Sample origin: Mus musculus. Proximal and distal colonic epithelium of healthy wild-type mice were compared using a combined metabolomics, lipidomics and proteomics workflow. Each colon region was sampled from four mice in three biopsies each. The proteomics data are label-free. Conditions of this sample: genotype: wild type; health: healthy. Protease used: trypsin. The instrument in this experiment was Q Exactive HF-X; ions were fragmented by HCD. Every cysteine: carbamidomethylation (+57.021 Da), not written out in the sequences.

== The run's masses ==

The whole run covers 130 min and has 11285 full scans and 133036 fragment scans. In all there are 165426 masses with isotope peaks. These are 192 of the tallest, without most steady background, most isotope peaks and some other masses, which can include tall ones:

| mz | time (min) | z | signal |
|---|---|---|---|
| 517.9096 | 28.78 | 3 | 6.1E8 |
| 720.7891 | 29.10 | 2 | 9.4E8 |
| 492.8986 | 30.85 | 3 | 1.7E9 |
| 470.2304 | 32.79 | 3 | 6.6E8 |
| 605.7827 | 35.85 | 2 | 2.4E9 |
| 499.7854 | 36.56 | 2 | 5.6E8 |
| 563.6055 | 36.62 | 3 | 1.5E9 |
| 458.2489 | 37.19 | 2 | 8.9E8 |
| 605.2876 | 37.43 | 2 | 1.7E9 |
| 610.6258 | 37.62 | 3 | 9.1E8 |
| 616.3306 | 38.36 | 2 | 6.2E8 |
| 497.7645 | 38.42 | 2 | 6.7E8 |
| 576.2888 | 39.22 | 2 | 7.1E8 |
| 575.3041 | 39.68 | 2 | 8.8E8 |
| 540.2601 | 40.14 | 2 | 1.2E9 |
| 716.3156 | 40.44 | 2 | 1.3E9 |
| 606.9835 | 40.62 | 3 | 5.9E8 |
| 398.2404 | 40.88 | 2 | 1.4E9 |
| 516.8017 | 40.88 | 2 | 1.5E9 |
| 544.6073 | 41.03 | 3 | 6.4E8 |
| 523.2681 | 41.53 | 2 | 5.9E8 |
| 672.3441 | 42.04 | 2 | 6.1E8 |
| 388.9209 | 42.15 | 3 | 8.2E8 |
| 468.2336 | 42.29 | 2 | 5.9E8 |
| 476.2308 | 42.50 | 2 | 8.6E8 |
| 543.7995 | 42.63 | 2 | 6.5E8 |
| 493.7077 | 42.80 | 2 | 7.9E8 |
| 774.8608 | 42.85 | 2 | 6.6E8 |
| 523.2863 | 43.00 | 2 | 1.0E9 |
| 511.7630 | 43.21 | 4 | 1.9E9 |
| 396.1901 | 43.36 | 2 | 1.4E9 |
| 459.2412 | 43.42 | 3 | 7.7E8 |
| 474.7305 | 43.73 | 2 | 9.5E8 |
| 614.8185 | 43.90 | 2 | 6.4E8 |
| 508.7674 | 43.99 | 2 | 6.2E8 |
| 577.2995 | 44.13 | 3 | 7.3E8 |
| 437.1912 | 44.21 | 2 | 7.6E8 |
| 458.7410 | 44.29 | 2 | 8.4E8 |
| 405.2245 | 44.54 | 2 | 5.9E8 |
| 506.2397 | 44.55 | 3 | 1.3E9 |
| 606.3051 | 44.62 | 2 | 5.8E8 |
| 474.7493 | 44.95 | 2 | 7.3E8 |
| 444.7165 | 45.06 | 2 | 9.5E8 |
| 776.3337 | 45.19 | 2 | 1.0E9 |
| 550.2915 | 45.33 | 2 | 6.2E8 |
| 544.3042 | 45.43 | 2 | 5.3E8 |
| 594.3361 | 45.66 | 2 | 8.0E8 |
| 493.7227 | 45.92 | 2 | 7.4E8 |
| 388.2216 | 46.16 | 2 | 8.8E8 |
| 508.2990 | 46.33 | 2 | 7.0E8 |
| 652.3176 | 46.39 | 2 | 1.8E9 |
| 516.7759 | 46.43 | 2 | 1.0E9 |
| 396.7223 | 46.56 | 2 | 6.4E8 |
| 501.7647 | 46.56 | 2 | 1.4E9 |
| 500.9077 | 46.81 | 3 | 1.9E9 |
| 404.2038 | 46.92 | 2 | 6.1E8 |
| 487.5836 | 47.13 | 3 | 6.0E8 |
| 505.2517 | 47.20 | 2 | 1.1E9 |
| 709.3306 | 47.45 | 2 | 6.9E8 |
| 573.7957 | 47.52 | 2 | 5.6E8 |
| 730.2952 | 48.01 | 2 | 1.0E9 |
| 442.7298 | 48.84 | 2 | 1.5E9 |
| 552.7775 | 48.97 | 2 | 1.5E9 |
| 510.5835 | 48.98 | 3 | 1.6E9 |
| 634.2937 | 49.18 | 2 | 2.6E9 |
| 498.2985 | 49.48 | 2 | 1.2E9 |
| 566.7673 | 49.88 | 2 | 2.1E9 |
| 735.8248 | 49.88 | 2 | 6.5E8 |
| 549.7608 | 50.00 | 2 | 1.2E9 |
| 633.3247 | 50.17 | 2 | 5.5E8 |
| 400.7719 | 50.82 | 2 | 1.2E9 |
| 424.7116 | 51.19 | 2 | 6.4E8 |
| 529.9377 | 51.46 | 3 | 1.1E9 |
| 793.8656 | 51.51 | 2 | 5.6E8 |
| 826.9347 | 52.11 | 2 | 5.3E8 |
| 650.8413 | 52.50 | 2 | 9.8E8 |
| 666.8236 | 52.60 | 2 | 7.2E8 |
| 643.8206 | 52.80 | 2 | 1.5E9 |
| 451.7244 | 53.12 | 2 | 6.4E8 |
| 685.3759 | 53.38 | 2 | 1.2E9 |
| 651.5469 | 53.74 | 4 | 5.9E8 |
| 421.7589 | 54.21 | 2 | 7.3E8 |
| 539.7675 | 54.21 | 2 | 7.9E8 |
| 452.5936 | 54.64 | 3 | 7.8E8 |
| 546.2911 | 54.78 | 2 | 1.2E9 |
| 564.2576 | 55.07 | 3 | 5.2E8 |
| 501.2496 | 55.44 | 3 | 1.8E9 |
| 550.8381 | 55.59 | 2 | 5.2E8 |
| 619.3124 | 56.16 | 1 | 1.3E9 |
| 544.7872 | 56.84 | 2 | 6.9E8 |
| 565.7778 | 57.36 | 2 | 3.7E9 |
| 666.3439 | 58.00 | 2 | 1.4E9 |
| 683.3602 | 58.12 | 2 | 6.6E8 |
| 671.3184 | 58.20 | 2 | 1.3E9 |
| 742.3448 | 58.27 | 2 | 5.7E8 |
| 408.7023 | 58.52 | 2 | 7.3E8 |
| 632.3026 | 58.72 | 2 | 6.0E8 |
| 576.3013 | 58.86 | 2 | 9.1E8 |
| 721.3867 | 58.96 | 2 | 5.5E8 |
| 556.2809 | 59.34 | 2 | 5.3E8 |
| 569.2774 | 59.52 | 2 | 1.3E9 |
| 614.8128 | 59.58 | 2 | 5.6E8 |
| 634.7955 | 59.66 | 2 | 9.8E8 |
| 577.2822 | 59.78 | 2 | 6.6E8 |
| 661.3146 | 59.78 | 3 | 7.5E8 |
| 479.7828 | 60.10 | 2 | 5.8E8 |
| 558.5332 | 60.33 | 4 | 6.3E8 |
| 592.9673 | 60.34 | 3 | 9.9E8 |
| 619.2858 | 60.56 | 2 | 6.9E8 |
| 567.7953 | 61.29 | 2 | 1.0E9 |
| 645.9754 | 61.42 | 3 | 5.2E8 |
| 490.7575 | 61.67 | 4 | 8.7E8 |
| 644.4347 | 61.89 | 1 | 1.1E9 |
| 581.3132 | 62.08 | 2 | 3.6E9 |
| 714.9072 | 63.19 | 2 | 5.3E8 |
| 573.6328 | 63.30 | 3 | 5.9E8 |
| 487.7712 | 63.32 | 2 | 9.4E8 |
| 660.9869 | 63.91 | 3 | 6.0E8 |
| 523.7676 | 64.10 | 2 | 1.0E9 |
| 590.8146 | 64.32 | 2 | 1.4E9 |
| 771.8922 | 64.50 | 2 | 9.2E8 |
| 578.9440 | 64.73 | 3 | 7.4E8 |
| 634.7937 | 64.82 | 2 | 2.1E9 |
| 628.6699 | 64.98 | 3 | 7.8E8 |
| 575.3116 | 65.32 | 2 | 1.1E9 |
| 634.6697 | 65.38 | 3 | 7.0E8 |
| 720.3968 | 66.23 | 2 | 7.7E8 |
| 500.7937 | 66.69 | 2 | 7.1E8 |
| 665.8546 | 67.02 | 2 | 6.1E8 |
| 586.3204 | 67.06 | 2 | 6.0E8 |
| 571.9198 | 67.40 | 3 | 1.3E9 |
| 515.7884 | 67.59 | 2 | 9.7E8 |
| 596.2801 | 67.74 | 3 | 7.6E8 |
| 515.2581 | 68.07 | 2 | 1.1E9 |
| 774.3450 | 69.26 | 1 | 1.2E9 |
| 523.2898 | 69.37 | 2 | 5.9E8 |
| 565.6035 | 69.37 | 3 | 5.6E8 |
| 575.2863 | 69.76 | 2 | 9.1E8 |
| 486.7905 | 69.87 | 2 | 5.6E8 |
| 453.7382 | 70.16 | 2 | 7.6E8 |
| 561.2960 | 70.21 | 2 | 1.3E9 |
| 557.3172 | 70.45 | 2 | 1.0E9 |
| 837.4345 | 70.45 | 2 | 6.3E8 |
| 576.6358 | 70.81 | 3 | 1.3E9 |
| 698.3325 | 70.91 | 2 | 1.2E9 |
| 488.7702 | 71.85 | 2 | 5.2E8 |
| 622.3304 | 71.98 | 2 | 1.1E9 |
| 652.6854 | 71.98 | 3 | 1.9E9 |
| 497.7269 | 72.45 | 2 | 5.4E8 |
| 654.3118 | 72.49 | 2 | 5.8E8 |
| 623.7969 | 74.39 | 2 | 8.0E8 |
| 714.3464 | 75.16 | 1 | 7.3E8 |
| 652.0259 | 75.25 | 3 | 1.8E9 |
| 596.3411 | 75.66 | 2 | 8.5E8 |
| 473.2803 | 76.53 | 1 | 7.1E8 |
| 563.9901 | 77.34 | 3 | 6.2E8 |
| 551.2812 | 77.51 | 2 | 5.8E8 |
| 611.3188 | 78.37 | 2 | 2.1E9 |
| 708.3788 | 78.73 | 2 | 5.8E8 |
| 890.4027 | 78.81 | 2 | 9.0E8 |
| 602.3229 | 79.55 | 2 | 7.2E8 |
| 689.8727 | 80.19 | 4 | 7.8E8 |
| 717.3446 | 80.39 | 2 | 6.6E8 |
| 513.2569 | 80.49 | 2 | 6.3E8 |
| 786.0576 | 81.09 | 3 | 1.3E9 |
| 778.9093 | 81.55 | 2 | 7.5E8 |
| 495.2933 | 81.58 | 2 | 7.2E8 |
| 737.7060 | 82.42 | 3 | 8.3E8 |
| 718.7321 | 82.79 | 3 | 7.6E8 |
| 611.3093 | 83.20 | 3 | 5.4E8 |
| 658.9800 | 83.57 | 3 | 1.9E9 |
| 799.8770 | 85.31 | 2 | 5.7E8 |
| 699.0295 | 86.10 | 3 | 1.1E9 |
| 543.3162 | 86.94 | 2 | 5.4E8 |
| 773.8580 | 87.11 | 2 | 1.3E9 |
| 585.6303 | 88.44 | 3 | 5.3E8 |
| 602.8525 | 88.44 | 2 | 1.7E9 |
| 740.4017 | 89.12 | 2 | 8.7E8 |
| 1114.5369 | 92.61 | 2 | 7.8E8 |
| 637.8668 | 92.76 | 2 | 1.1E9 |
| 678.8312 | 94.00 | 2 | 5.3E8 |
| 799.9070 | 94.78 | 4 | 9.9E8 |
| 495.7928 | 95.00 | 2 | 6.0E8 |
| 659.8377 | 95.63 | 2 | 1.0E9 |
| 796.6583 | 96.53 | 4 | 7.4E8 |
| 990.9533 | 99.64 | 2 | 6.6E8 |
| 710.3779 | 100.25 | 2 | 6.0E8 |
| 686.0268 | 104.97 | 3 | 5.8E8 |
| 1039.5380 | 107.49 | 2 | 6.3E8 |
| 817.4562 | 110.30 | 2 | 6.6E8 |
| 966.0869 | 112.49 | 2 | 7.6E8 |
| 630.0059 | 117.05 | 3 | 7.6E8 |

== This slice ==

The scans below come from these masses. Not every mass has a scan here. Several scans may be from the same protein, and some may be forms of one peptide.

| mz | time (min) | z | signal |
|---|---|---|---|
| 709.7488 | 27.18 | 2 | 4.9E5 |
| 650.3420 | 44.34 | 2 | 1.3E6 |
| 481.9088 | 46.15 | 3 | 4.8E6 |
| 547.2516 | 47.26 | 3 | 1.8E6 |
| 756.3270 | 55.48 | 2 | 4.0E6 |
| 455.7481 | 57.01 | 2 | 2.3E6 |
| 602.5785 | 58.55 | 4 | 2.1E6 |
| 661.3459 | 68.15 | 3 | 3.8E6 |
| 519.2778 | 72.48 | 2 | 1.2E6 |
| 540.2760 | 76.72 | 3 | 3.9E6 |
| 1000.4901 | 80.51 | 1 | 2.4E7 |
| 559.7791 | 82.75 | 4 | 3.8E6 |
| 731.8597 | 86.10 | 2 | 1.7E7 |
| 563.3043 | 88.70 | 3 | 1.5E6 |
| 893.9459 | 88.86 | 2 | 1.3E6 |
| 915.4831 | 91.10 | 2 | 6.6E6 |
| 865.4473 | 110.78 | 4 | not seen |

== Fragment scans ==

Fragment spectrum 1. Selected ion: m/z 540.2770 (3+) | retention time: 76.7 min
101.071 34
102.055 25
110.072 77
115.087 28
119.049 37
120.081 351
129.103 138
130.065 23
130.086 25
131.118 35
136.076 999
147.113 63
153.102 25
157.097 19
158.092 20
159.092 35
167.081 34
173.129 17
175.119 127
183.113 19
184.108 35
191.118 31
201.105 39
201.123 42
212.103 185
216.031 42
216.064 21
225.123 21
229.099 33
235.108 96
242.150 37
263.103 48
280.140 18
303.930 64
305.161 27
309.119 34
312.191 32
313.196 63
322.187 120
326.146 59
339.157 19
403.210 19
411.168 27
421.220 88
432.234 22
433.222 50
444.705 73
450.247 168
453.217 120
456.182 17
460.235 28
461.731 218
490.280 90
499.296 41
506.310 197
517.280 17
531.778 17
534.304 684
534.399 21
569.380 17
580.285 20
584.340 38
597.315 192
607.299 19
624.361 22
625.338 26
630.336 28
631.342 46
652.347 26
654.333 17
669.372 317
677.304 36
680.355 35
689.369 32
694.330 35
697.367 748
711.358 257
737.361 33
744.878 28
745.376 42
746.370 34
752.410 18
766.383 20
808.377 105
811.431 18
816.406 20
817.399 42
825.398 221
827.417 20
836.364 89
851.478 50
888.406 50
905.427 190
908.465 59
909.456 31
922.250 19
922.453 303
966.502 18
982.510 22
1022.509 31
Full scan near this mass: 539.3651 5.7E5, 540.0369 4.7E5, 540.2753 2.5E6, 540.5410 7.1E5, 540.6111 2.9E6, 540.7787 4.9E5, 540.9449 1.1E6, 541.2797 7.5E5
Assigned peaks: 101.071 [immonium Q], 120.081 [immonium F], 136.076 [immonium Y], 158.092 [y1-NH3], 175.119 [y1], 184.108 [internal-PN-CO], 212.103 [internal-PN], 305.161 [y2-NH3], 322.187 [y2], 326.146 [internal-PNN], 403.210 [b3-H2O], 421.220 [b3], 432.234 [y3-H2O], 433.222 [y3-NH3], 450.247 [y3], 453.217 [y7-NH3 2+], 461.731 [y7 2+], 506.310 [a4], 517.280 [b4-NH3], 534.304 [b4], 580.285 [y4-NH3], 597.315 [y4], 669.372 [a5], 694.330 [y5-NH3], 697.367 [b5], 711.358 [y5], 808.377 [y6-NH3], 825.398 [y6], 905.427 [y7-NH3], 908.465 [b7], 922.453 [y7], 1022.509 [b8]
Top candidate: RYTLYPNNFQFR
Conf.: secure, 99%
Could also be: none found
From: Beta-hexosaminidase subunit alpha (Hexa, P29416)

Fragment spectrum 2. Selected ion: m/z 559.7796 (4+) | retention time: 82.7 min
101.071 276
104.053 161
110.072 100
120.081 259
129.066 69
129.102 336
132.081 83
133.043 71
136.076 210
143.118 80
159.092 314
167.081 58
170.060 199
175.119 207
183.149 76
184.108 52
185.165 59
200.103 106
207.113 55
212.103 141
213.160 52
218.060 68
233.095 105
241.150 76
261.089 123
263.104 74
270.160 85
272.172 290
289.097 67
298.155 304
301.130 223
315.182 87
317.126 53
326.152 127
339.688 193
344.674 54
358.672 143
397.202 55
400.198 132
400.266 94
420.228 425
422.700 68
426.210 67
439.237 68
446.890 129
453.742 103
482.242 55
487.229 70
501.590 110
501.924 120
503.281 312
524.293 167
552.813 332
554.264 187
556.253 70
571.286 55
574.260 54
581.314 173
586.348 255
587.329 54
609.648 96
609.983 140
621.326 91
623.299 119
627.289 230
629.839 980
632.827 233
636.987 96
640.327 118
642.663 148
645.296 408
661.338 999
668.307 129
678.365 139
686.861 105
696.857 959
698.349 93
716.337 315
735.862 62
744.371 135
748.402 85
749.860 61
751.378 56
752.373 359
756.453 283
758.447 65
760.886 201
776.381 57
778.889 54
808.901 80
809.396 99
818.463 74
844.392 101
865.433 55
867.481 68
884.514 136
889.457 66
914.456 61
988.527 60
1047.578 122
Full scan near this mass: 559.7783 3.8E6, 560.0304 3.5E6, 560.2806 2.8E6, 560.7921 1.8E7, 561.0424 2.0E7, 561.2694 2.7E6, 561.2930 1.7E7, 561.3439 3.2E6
Assigned peaks: 101.071 [immonium Q], 110.072 [immonium H], 120.081 [immonium F], 129.066 [internal-AG], 133.043 [immonium C(cam)], 136.076 [immonium Y], 175.119 [y1], 185.165 [internal-VL-CO], 200.103 [internal-AQ], 213.160 [internal-VL], 218.060 [internal-GC], 289.097 [internal-AGC], 301.130 [b2], 317.126 [internal-GCV], 339.688 [y5 2+], 358.672 [b7 2+], 397.202 [y6 2+], 400.198 [b3], 422.700 [b8 2+], 453.742 [y7 2+], 487.229 [b4], 503.281 [y8 2+], 552.813 [y9 2+], 556.253 [b5-H2O], 574.260 [b5], 627.289 [b6-H2O], 632.827 [y10 2+], 645.296 [b6], 661.338 [y11 2+], 678.365 [y5], 696.857 [y12 2+], 716.337 [b7], 752.373 [y13-NH3 2+], 760.886 [y13 2+], 844.392 [b8], 889.457 [y7-NH3], 988.527 [y8-NH3]
Top candidate: YHVSSAAQAGCVVLDEAFRR
Conf.: secure, 99%
Could also be: none found
From: Beta-hexosaminidase subunit alpha (Hexa, P29416)

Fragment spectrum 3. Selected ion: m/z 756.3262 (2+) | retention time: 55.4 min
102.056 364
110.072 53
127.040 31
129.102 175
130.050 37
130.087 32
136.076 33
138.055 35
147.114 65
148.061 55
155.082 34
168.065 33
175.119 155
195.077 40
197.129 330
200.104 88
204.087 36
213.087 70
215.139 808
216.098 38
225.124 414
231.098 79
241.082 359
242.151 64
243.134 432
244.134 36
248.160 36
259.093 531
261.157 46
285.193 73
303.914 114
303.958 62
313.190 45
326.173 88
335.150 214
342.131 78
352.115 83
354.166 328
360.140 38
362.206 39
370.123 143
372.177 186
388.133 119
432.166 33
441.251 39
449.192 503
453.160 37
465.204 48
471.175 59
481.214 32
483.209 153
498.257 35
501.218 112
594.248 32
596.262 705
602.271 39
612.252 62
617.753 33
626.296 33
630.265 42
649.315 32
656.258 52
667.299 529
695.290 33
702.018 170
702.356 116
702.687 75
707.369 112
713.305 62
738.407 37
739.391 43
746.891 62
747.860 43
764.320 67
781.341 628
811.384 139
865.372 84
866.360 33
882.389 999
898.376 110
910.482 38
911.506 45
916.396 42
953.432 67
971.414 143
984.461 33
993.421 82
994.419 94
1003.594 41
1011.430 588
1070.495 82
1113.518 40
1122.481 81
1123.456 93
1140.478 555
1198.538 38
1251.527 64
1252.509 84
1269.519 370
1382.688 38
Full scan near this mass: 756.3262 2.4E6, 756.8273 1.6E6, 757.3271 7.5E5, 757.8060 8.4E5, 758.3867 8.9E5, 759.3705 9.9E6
Assigned peaks: 102.056 [a1], 175.119 [y1], 213.087 [internal-ET-H2O], 215.139 [a2], 216.098 [internal-TN], 225.124 [b2-H2O], 231.098 [internal-ET], 241.082 [internal-EE-H2O], 243.134 [b2], 259.093 [internal-EE], 335.150 [y2], 342.131 [internal-EET-H2O], 354.166 [b3-H2O], 360.140 [internal-EET], 370.123 [internal-EEE-H2O], 372.177 [b3], 388.133 [internal-EEE], 432.166 [y3-NH3], 449.192 [y3], 483.209 [b4-H2O], 501.218 [b4], 596.262 [y4], 602.271 [a5], 612.252 [b5-H2O], 630.265 [b5], 667.299 [y5], 713.305 [b6-H2O], 764.320 [y6-NH3], 781.341 [y6], 865.372 [y7-NH3], 882.389 [y7], 898.376 [b8-H2O], 916.396 [b8], 993.421 [y8-H2O], 994.419 [y8-H2O iso1], 1011.430 [y8], 1123.456 [y9-NH3], 1140.478 [y9], 1269.519 [y10]
Top candidate: ELEEETNAFNCR
Conf.: secure, 99%
Could also be: none found
From: Septin-8 (Septin8, Q8CHH9)
Apparently also in the isolation window: KGVLETFSGTETNK, 2+, precursor 755.89. Ions: 147.114 [y1], 261.157 [y2], 285.193 [b3], 362.206 [y3], 649.315 [y6], 984.461 [y9], 1382.688 [y13]

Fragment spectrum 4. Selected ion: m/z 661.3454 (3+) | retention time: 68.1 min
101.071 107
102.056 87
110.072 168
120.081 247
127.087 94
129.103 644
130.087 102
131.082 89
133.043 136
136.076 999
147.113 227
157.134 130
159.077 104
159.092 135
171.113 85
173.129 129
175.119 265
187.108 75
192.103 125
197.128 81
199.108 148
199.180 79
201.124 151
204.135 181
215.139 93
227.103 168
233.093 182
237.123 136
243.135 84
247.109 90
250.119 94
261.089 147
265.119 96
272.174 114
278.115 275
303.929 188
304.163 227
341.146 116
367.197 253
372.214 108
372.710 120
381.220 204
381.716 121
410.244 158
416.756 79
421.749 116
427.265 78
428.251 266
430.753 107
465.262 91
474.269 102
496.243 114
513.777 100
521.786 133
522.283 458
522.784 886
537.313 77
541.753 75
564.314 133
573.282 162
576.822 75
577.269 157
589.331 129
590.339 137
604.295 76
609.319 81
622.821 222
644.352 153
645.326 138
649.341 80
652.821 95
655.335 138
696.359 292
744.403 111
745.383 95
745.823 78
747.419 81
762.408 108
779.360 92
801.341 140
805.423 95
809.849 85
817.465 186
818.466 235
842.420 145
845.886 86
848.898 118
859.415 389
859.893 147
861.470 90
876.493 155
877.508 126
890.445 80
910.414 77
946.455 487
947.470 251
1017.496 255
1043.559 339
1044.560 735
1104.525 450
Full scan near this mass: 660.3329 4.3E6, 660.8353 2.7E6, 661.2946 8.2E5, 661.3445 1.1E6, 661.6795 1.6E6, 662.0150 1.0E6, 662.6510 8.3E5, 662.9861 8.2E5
Assigned peaks: 101.071 [a1], 102.056 [immonium E], 129.103 [y1-H2O], 130.087 [y1-NH3], 136.076 [immonium Y], 147.113 [y1], 187.108 [y2-NH3], 204.135 [y2], 367.197 [y3], 381.220 [b8-H2O 2+], 381.716 [b8-NH3 2+], 410.244 [b4-NH3], 427.265 [b4], 430.753 [b9-H2O 2+], 474.269 [b10-H2O 2+], 496.243 [y4], 564.314 [b6-NH3], 609.319 [y5], 652.821 [y12 2+], 655.335 [parent-H2O 3+], 696.359 [y6], 762.408 [b8-NH3], 859.415 [y7], 861.470 [b9-NH3], 946.455 [y8], 1017.496 [y9], 1104.525 [y10]
Top candidate: QGKLPGPTVSASYSLEYGK
Conf.: secure, 99%
Could also be: none found
From: Adenine phosphoribosyltransferase (Aprt, P08030)

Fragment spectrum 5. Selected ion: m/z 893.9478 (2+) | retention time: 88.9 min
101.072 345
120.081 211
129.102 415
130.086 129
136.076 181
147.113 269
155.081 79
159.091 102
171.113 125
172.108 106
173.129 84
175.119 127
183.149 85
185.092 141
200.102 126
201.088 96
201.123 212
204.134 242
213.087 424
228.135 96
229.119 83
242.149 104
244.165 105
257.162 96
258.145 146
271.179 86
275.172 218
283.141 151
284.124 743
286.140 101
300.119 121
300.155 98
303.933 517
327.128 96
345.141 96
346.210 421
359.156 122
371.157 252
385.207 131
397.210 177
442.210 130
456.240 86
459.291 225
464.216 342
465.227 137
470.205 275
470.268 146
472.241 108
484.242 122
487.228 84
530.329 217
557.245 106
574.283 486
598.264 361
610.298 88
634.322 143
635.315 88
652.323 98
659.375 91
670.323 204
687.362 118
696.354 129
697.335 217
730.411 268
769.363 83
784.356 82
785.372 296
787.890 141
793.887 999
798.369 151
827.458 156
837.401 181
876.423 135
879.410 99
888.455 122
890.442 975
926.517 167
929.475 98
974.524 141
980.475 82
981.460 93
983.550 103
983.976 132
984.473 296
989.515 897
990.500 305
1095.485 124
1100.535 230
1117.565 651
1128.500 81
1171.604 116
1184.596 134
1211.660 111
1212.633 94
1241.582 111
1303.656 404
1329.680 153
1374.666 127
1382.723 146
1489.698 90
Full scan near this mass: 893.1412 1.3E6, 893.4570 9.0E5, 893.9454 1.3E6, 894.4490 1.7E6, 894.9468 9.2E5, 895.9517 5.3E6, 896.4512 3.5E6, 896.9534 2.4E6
Assigned peaks: 101.072 [immonium Q], 129.102 [y1-H2O], 130.086 [y1-NH3], 147.113 [y1], 159.091 [immonium W], 173.129 [a2], 201.123 [b2], 257.162 [y2-H2O], 258.145 [y2-NH3], 275.172 [y2], 284.124 [internal-PDA], 300.119 [internal-SPD], 346.210 [y3], 371.157 [internal-SPDA], 385.207 [internal-AEAL], 459.291 [y4], 470.205 [internal-PDAW], 484.242 [b5], 530.329 [y5], 598.264 [internal-PDAWQ], 652.323 [y11 2+], 659.375 [y6], 670.323 [b6], 697.335 [internal-PDAWQV], 730.411 [y7], 785.372 [y14-NH3 2+], 793.887 [y14 2+], 798.369 [b7], 837.401 [y15 2+], 890.442 [y8], 989.515 [y9], 1100.535 [y10-NH3], 1117.565 [y10], 1128.500 [b10], 1303.656 [y11], 1374.666 [y12], 1489.698 [y13]
Top candidate: ISPDAWQVCAEALAQK
Conf.: secure, 99%
Could also be: none found
From: Exportin-T (Xpot, Q9CRT8)

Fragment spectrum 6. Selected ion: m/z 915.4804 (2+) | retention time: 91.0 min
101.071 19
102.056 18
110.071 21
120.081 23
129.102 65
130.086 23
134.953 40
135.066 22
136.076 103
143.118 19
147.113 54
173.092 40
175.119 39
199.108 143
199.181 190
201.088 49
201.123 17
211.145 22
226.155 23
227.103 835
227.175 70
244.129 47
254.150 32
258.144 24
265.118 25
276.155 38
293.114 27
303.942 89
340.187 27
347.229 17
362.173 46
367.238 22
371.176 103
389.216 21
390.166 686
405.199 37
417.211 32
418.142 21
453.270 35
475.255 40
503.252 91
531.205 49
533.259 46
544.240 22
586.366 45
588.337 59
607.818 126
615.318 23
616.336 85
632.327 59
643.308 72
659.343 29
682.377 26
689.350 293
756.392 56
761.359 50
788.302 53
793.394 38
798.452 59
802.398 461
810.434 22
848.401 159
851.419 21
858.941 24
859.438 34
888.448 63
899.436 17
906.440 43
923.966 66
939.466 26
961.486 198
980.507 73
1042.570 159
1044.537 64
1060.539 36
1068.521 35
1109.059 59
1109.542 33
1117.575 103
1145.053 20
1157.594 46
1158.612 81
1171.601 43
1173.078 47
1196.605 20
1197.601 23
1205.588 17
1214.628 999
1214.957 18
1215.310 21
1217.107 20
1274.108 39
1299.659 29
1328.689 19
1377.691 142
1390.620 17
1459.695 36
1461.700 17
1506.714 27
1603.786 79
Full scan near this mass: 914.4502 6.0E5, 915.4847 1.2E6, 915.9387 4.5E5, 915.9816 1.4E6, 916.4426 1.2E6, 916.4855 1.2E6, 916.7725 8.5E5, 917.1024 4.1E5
Assigned peaks: 101.071 [immonium Q], 102.056 [immonium E], 129.102 [y1-H2O], 130.086 [y1-NH3], 136.076 [immonium Y], 147.113 [y1], 199.108 [internal-PE-CO], 199.181 [a2], 201.123 [internal-LS], 211.145 [internal-LP], 227.103 [internal-PE], 227.175 [b2], 254.150 [internal-PGV], 258.144 [y2-H2O], 265.118 [internal-EY-CO], 276.155 [y2], 293.114 [internal-EY], 340.187 [internal-LPE], 390.166 [internal-PEY], 405.199 [y3], 417.211 [internal-YPGV], 453.270 [b4], 503.252 [internal-LPEY], 533.259 [y4], 544.240 [internal-PEYPG], 588.337 [a5], 607.818 [y11 2+], 616.336 [b5], 632.327 [y5], 643.308 [internal-PEYPGV], 689.350 [y12 2+], 793.394 [y14-H2O 2+], 802.398 [y14 2+], 848.401 [y7], 858.941 [y15 2+], 859.438 [y15 2+ iso1], 961.486 [y8], 1117.575 [y10], 1197.601 [y11-NH3], 1214.628 [y11], 1377.691 [y12], 1603.786 [y14]
Top candidate: LLPEYPGVLSEVQEEK
Conf.: secure, 99%
Could also be: none found
From: Dihydrofolate reductase (Dhfr, P00375)

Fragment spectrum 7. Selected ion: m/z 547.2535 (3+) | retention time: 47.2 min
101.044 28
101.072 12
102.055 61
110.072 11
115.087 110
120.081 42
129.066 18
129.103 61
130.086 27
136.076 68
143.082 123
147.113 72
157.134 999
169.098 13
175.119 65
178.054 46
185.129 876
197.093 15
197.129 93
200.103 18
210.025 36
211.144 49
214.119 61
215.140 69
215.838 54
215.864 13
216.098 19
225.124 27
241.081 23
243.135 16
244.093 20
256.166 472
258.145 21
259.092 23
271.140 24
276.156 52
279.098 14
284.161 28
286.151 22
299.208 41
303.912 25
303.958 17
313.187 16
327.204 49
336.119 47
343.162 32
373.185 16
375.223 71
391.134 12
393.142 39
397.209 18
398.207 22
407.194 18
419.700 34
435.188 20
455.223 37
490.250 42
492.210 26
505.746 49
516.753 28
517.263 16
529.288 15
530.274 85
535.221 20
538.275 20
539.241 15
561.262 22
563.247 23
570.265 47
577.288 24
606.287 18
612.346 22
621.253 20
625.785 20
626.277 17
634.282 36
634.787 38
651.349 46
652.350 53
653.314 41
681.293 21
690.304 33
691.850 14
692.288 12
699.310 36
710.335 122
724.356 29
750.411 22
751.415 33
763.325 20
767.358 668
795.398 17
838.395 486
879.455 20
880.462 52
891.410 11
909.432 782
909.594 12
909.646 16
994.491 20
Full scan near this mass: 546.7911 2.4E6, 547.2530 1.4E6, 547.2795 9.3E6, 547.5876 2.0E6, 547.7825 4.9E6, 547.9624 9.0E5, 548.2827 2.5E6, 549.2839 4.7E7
Compared with scan 3, the neutral mass is about 128.10 Da heavier. The peaks in common include that scan's b2. Moved by the same mass: that scan's y3 to 577.288 (y4 here), y4 to 724.356 (y5 here), y5 to 795.398 (y6 here), y6 to 909.432 (y7 here).
Assigned peaks: 102.055 [a1], 120.081 [immonium F], 129.103 [y1-H2O], 130.086 [y1-NH3], 147.113 [y1], 215.140 [a2], 225.124 [b2-H2O], 243.135 [b2], 398.207 [y6 2+], 455.223 [y7 2+], 505.746 [y8 2+], 561.262 [y9-H2O 2+], 570.265 [y9 2+], 577.288 [y4], 625.785 [y10-H2O 2+], 626.277 [y10-NH3 2+], 634.787 [y10 2+], 690.304 [y11-H2O 2+], 699.310 [y11 2+], 724.356 [y5], 795.398 [y6], 909.432 [y7]
Top candidate: ELEEETNAFNCRK
Conf.: secure, 99%
Could also be: none found
From: Septin-8 (Septin8, Q8CHH9)
Apparently also in the isolation window: ALAAGGYDVEK, 2+, precursor 547.28. Ions: 185.129 [b2], 256.166 [b3], 276.156 [y2], 327.204 [b4], 375.223 [y3], 490.250 [y4], 653.314 [y5], 710.335 [y6], 767.358 [y7], 838.395 [y8]

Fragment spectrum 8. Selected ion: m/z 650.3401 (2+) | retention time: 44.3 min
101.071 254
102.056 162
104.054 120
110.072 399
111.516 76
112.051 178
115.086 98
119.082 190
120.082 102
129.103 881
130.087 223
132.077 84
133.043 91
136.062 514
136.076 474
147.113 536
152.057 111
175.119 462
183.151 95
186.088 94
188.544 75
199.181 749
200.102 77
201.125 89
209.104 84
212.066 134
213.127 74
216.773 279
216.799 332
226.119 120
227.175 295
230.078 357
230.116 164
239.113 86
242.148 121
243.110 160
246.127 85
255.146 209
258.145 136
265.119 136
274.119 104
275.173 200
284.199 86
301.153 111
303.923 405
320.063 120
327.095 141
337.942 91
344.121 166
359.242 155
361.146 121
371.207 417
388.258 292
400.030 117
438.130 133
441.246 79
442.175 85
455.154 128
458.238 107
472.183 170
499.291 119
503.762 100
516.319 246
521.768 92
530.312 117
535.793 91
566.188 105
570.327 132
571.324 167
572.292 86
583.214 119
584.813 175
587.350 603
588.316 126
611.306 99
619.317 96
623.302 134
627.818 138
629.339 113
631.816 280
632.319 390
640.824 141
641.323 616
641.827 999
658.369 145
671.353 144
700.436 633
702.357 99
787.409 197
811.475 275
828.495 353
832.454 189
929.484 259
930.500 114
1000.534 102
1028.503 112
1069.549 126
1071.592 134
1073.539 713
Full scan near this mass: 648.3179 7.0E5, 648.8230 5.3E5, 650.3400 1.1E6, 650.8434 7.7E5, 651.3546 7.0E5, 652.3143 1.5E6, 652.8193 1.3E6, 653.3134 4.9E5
Assigned peaks: 101.071 [immonium Q], 129.103 [y1-H2O], 130.087 [y1-NH3], 147.113 [y1], 212.066 [b2-H2O], 230.078 [b2], 258.145 [y2-NH3], 275.173 [y2], 327.095 [b3-NH3], 344.121 [b3], 388.258 [y3], 441.246 [internal-QQLA], 455.154 [b4-NH3], 472.183 [b4], 499.291 [y4-NH3], 516.319 [y4], 535.793 [y9 2+], 570.327 [y5-NH3], 583.214 [b5-NH3], 587.350 [y5], 641.323 [parent-H2O 2+], 641.827 [parent-NH3 2+], 700.436 [y6], 811.475 [y7-NH3], 828.495 [y7]
Top candidate: N[Deamidated]NNQQLAQLQK
Conf.: uncertain, 55%
Could also be: NN[Deamidated]NQQLAQLQK - uncertain, 40%
From: Nck-associated protein 1 (Nckap1, P28660)

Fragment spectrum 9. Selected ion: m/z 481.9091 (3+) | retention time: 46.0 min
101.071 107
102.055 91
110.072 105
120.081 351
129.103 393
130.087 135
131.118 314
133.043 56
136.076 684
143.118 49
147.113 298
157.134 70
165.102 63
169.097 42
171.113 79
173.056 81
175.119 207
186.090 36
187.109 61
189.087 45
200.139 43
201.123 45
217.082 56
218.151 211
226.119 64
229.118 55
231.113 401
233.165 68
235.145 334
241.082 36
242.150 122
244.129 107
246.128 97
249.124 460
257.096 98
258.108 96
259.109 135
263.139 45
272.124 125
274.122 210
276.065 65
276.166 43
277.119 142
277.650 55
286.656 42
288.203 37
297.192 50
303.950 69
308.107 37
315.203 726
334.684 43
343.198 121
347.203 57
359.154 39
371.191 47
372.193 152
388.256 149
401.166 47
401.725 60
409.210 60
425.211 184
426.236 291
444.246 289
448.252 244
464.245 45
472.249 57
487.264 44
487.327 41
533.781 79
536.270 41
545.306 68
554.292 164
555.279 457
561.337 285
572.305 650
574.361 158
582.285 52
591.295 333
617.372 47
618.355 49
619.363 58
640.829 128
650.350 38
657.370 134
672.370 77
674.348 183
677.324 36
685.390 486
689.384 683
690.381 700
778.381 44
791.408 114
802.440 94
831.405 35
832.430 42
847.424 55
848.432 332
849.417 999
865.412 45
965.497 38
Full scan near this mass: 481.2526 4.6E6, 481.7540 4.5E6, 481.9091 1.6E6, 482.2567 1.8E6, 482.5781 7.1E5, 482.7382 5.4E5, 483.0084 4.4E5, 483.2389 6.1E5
Assigned peaks: 101.071 [immonium Q], 102.055 [immonium E], 136.076 [immonium Y], 175.119 [y1], 235.145 [a2], 263.139 [b2], 401.725 [y6 2+], 533.781 [y8 2+], 545.306 [y4], 582.285 [y9-H2O 2+], 591.295 [y9 2+], 640.829 [y10 2+], 674.348 [y5], 802.440 [y6]
Top candidate: YVDTYKEELQR
Conf.: probable, 90%
Could also be: none found
From: Torsin-3A (Tor3a, Q9ER38)

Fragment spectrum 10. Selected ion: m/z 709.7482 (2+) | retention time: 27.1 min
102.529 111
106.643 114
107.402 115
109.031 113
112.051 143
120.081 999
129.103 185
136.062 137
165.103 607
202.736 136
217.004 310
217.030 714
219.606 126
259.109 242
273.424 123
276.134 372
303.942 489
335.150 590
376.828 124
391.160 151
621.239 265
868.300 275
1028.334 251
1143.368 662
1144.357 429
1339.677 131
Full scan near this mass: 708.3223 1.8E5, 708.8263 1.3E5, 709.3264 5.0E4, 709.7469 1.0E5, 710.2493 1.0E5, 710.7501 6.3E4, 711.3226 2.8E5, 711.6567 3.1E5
Assigned peaks: 120.081 [immonium F], 259.109 [b2-NH3], 276.134 [b2], 335.150 [y2], 391.160 [b3], 621.239 [y6], 868.300 [y8], 1028.334 [y9], 1143.368 [y10]
Top candidate: FQDCCSGGGDCR
Conf.: probable, 90%
Could also be: none found
From: Torsin-3A (Tor3a, Q9ER38)

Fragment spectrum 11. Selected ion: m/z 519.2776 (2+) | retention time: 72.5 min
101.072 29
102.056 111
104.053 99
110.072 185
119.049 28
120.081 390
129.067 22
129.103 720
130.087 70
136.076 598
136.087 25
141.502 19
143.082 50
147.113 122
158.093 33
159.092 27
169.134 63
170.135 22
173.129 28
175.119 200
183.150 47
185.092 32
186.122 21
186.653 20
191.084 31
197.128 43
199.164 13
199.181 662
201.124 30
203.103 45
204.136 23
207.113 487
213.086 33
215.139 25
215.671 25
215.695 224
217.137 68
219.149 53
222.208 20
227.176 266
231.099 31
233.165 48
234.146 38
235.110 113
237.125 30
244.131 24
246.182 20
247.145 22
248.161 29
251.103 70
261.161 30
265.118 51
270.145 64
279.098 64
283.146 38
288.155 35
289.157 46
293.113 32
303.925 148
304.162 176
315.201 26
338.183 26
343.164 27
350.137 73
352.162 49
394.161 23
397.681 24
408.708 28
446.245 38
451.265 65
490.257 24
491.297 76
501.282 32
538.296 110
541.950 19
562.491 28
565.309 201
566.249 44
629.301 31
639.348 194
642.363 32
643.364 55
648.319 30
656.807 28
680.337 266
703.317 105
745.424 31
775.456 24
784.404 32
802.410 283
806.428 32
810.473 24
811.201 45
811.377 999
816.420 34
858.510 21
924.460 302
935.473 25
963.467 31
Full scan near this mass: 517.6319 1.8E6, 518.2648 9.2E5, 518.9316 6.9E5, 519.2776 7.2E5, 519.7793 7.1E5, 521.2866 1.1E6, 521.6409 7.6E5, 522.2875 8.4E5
Assigned peaks: 104.053 [immonium M], 136.076 [immonium Y], 158.093 [y1-NH3], 175.119 [y1], 199.181 [a2], 227.176 [b2], 338.183 [y2], 343.164 [internal-DNL], 397.681 [y6-NH3 2+], 451.265 [y3], 565.309 [y4], 680.337 [y5], 811.377 [y6], 924.460 [y7]
Top candidate: ILMDNLYR
Conf.: secure, 99%
Could also be: none found
From: Torsin-3A (Tor3a, Q9ER38)

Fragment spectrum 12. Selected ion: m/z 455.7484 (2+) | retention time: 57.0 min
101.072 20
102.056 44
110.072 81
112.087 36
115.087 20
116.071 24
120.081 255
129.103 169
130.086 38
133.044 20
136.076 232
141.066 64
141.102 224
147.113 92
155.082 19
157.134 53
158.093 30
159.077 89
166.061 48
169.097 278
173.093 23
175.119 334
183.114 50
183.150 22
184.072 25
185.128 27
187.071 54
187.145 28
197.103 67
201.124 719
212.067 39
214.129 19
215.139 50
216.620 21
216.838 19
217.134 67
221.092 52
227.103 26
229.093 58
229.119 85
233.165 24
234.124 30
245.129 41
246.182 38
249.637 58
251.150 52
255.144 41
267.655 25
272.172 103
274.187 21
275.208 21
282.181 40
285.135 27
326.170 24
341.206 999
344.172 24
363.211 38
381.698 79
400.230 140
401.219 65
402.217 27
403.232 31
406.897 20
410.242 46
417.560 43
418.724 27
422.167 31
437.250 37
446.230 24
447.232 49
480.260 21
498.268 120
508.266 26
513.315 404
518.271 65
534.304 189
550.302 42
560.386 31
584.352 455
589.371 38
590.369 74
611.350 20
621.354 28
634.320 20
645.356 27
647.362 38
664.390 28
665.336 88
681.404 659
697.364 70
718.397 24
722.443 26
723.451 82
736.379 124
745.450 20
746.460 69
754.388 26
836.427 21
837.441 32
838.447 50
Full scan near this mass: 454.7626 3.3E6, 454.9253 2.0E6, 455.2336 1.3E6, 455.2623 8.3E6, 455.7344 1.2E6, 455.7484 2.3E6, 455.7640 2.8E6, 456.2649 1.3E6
Assigned peaks: 112.087 [immonium R-NH3], 120.081 [immonium F], 158.093 [y1-NH3], 175.119 [y1], 197.103 [b2-NH3], 214.129 [b2], 344.172 [b3-NH3], 403.232 [y3], 418.724 [y6-NH3 2+], 447.232 [parent-NH3 2+], 508.266 [b4], 550.302 [y4], 621.354 [b5], 697.364 [y5], 736.379 [b6], 836.427 [y6-NH3]
Top candidate: GRFFLDR
Conf.: favoured, 75%
Could also be: GRFFIDR - outside chance, 15%
From: BTB/POZ domain-containing protein KCTD12 (Kctd12, Q6WVG3) (or a close relative)

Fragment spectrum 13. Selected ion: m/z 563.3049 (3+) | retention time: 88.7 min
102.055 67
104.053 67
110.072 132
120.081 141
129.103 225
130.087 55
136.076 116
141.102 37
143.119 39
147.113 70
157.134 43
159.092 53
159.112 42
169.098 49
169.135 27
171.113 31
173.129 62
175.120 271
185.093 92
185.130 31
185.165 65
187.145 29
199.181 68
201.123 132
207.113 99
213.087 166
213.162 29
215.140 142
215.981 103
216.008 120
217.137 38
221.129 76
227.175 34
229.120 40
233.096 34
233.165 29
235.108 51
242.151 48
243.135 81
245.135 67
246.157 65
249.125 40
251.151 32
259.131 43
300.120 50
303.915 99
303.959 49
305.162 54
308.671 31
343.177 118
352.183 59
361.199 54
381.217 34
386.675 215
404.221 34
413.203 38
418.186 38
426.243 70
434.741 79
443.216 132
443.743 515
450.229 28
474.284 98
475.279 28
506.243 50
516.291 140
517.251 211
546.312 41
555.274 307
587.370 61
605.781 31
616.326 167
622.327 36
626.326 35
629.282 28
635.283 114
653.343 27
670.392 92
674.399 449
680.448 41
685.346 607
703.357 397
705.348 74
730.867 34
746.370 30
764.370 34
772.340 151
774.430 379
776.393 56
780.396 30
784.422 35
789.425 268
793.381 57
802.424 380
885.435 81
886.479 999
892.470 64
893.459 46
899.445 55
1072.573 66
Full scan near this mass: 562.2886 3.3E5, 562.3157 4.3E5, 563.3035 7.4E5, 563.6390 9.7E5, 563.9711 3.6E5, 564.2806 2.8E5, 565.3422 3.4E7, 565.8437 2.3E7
Assigned peaks: 159.092 [immonium W], 173.129 [internal-TV-CO], 175.120 [y1], 185.093 [internal-PD-CO], 199.181 [internal-LL-CO], 201.123 [internal-TV], 213.087 [internal-PD], 227.175 [internal-LL], 259.131 [b4 2+], 300.120 [internal-PDS], 308.671 [b5 2+], 343.177 [b6-H2O 2+], 352.183 [b6 2+], 361.199 [y2], 413.203 [internal-PDSL], 418.186 [b3], 434.741 [y7-H2O 2+], 443.743 [y7 2+], 474.284 [y3], 517.251 [b4], 587.370 [y4], 616.326 [b5], 674.399 [y5], 685.346 [b6-H2O], 703.357 [b6], 774.430 [a7], 784.422 [b7-H2O], 789.425 [y6], 802.424 [b7], 886.479 [y7], 1072.573 [y9]
Top candidate: RCTVVSVPDSLLWR
Conf.: secure, 99%
Could also be: none found
From: BTB/POZ domain-containing protein KCTD12 (Kctd12, Q6WVG3)

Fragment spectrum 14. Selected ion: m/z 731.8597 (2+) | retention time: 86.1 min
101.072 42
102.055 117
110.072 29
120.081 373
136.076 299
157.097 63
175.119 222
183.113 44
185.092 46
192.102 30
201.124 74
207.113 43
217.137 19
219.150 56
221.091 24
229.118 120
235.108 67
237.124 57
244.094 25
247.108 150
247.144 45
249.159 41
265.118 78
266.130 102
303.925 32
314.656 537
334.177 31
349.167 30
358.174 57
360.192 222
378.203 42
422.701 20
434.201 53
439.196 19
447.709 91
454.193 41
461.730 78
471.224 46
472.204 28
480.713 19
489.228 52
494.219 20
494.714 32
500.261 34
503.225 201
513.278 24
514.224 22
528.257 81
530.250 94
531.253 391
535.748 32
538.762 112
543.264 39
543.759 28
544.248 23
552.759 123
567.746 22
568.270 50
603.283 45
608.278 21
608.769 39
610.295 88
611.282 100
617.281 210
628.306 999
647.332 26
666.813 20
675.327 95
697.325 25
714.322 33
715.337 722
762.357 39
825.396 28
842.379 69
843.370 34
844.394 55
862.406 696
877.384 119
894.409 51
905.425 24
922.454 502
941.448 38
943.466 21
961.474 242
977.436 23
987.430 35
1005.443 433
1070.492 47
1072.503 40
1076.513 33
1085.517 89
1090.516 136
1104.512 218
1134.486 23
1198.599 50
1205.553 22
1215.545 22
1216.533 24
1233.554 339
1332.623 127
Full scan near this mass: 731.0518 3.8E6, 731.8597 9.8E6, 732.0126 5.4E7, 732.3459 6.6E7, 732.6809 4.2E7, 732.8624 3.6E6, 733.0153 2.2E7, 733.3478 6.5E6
Relative to scan 1, the neutral mass is about 156.10 Da lighter. Shared peaks include that scan's y1, y6, y7 and y7 2+. Shifted by that mass: that scan's b3 to 265.118 (b2 here), b4 to 378.203 (b3 here).
Assigned peaks: 101.072 [immonium Q], 120.081 [immonium F], 136.076 [immonium Y], 175.119 [y1], 237.124 [a2], 247.108 [b2-H2O], 265.118 [b2], 360.192 [b3-H2O], 378.203 [b3], 461.730 [y7 2+], 543.264 [y8 2+], 825.396 [y6], 905.425 [y7-NH3], 922.454 [y7], 1085.517 [y8], 1198.599 [y9]
Top candidate: YTLYPNNFQFR
Conf.: secure, 99%
Could also be: none found
From: Beta-hexosaminidase subunit alpha (Hexa, P29416)
Apparently also in the isolation window: YGGLHFSDQVEVFSPPGSDR, 3+, precursor 732.01. Ions: 221.091 [b2], 434.201 [y4], 528.257 [b5], 531.253 [y5], 628.306 [y6], 675.327 [b6], 715.337 [y7], 762.357 [b7], 862.406 [y8], 877.384 [b8], 961.474 [y9], 1005.443 [b9], 1090.516 [y10], 1104.512 [b10], 1233.554 [b11], 1332.623 [b12]

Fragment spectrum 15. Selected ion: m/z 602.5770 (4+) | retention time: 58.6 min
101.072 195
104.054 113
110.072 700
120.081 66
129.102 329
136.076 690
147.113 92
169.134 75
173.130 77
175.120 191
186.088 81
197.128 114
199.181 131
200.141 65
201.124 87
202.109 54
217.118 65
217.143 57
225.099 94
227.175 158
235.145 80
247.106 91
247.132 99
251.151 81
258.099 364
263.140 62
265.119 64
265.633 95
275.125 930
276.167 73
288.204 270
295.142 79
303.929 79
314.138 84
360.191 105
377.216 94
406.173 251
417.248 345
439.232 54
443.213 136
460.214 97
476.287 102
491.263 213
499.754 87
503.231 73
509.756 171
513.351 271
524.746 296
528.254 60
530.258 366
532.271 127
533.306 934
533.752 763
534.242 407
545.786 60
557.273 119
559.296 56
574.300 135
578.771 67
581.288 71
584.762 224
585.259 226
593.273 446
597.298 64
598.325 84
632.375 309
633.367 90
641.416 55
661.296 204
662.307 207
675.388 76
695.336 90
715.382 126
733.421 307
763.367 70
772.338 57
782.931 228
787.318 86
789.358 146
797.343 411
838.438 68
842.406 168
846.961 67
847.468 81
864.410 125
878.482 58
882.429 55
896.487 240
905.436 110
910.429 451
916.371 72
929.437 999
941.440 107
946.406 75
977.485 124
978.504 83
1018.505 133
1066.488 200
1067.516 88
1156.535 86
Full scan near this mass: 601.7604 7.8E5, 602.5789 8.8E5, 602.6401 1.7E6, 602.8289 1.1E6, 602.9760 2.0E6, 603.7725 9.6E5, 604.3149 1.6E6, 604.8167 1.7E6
Assigned peaks: 101.072 [immonium Q], 104.054 [immonium M], 110.072 [immonium H], 129.102 [y1-H2O], 147.113 [y1], 200.141 [b2], 513.351 [y4], 598.325 [parent-NH3 4+], 641.416 [y5], 675.388 [y12 2+], 715.382 [b7], 782.931 [y14 2+], 846.961 [y15 2+], 847.468 [y15 2+ iso1]
Top candidate: KAAMEALQSQALHATSQQPLRK
Conf.: probable, 90%
Could also be: none found
From: Septin-8 (Septin8, Q8CHH9)

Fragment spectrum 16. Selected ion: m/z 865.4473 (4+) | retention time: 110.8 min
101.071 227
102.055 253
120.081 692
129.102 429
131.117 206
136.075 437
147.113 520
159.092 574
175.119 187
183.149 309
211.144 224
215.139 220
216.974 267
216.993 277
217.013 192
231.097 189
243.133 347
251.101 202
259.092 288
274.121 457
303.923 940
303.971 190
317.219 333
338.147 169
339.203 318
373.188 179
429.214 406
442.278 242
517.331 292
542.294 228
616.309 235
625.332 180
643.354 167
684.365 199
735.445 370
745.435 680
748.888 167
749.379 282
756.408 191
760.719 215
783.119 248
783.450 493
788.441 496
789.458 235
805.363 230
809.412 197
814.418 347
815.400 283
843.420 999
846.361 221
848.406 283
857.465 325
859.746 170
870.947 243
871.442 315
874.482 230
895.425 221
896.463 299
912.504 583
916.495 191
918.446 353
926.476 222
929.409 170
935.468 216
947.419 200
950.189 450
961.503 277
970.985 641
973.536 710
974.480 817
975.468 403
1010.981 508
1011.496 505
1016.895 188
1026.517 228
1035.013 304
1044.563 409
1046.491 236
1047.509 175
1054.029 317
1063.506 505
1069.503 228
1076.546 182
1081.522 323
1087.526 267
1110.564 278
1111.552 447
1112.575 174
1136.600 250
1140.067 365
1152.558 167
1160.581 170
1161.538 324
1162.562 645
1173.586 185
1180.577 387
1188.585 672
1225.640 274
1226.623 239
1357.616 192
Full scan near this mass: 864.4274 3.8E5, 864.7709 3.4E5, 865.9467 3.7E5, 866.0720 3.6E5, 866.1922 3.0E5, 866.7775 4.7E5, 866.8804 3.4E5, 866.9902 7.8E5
Assigned peaks: 101.071 [immonium Q], 102.055 [a1], 120.081 [immonium F], 129.102 [y1-H2O], 147.113 [y1], 231.097 [a2], 259.092 [b2], 339.203 [internal-PLQ], 684.365 [y14 2+], 748.888 [y15 2+], 814.418 [y16 2+], 870.947 [y17 2+], 871.442 [y17 2+ iso1], 926.476 [y18-H2O 2+], 935.468 [y18 2+], 970.985 [y19 2+], 1026.517 [y20-NH3 2+], 1035.013 [y20 2+], 1063.506 [b9-H2O], 1081.522 [b9], 1110.564 [y31 3+], 1140.067 [y22 2+], 1162.562 [b10-H2O], 1180.577 [b10], 1225.640 [y12]
Top candidate: EEITTQHLEVPLQAEIMEAADSSFGSSGLLKK
Conf.: probable, 90%
Could also be: none found
From: Torsin-3A (Tor3a, Q9ER38)

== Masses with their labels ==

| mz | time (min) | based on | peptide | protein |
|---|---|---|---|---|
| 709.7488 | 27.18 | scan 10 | FQDCCSGGGDCR | Tor3a |
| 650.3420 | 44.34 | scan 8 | N[Deamidated]NNQQLAQLQK (site uncertain) | Nckap1 |
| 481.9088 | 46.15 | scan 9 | YVDTYKEELQR | Tor3a |
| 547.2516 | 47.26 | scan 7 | ELEEETNAFNCRK | Septin8 |
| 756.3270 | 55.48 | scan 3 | ELEEETNAFNCR | Septin8 |
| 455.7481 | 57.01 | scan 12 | GRFFLDR (I or L uncertain) | Kctd12 (or a close relative) |
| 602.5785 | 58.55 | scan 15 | KAAMEALQSQALHATSQQPLRK | Septin8 |
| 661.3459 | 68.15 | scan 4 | QGKLPGPTVSASYSLEYGK | Aprt |
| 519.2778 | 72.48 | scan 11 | ILMDNLYR | Tor3a |
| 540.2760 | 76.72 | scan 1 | RYTLYPNNFQFR | Hexa |
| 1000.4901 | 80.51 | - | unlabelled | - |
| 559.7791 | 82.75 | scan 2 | YHVSSAAQAGCVVLDEAFRR | Hexa |
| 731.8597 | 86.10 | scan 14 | YTLYPNNFQFR | Hexa |
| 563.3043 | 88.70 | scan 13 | RCTVVSVPDSLLWR | Kctd12 |
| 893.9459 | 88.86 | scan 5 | ISPDAWQVCAEALAQK | Xpot |
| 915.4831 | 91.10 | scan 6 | LLPEYPGVLSEVQEEK | Dhfr |
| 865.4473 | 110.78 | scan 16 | EEITTQHLEVPLQAEIMEAADSSFGSSGLLKK | Tor3a |

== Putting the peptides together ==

- Scans 1, 2 and 14: 3 peptides of Beta-hexosaminidase subunit alpha (Hexa, P29416). These scans cover residues 36-67 of its 528 residues.
- Scans 3, 7 and 15: 3 peptides of Septin-8 (Septin8, Q8CHH9). These scans cover residues 390-423 of its 429 residues.
- Scans 9, 10, 11 and 16: 4 peptides of Torsin-3A (Tor3a, Q9ER38). These scans cover residues 95-106, 167-174, 196-206 and 283-314 of its 385 residues.
- Scans 12 and 13: 2 peptides of BTB/POZ domain-containing protein KCTD12 (Kctd12, Q6WVG3). These scans cover residues 49-62 and 78-84 of its 327 residues. 1 of the peptides could also come from a close relative.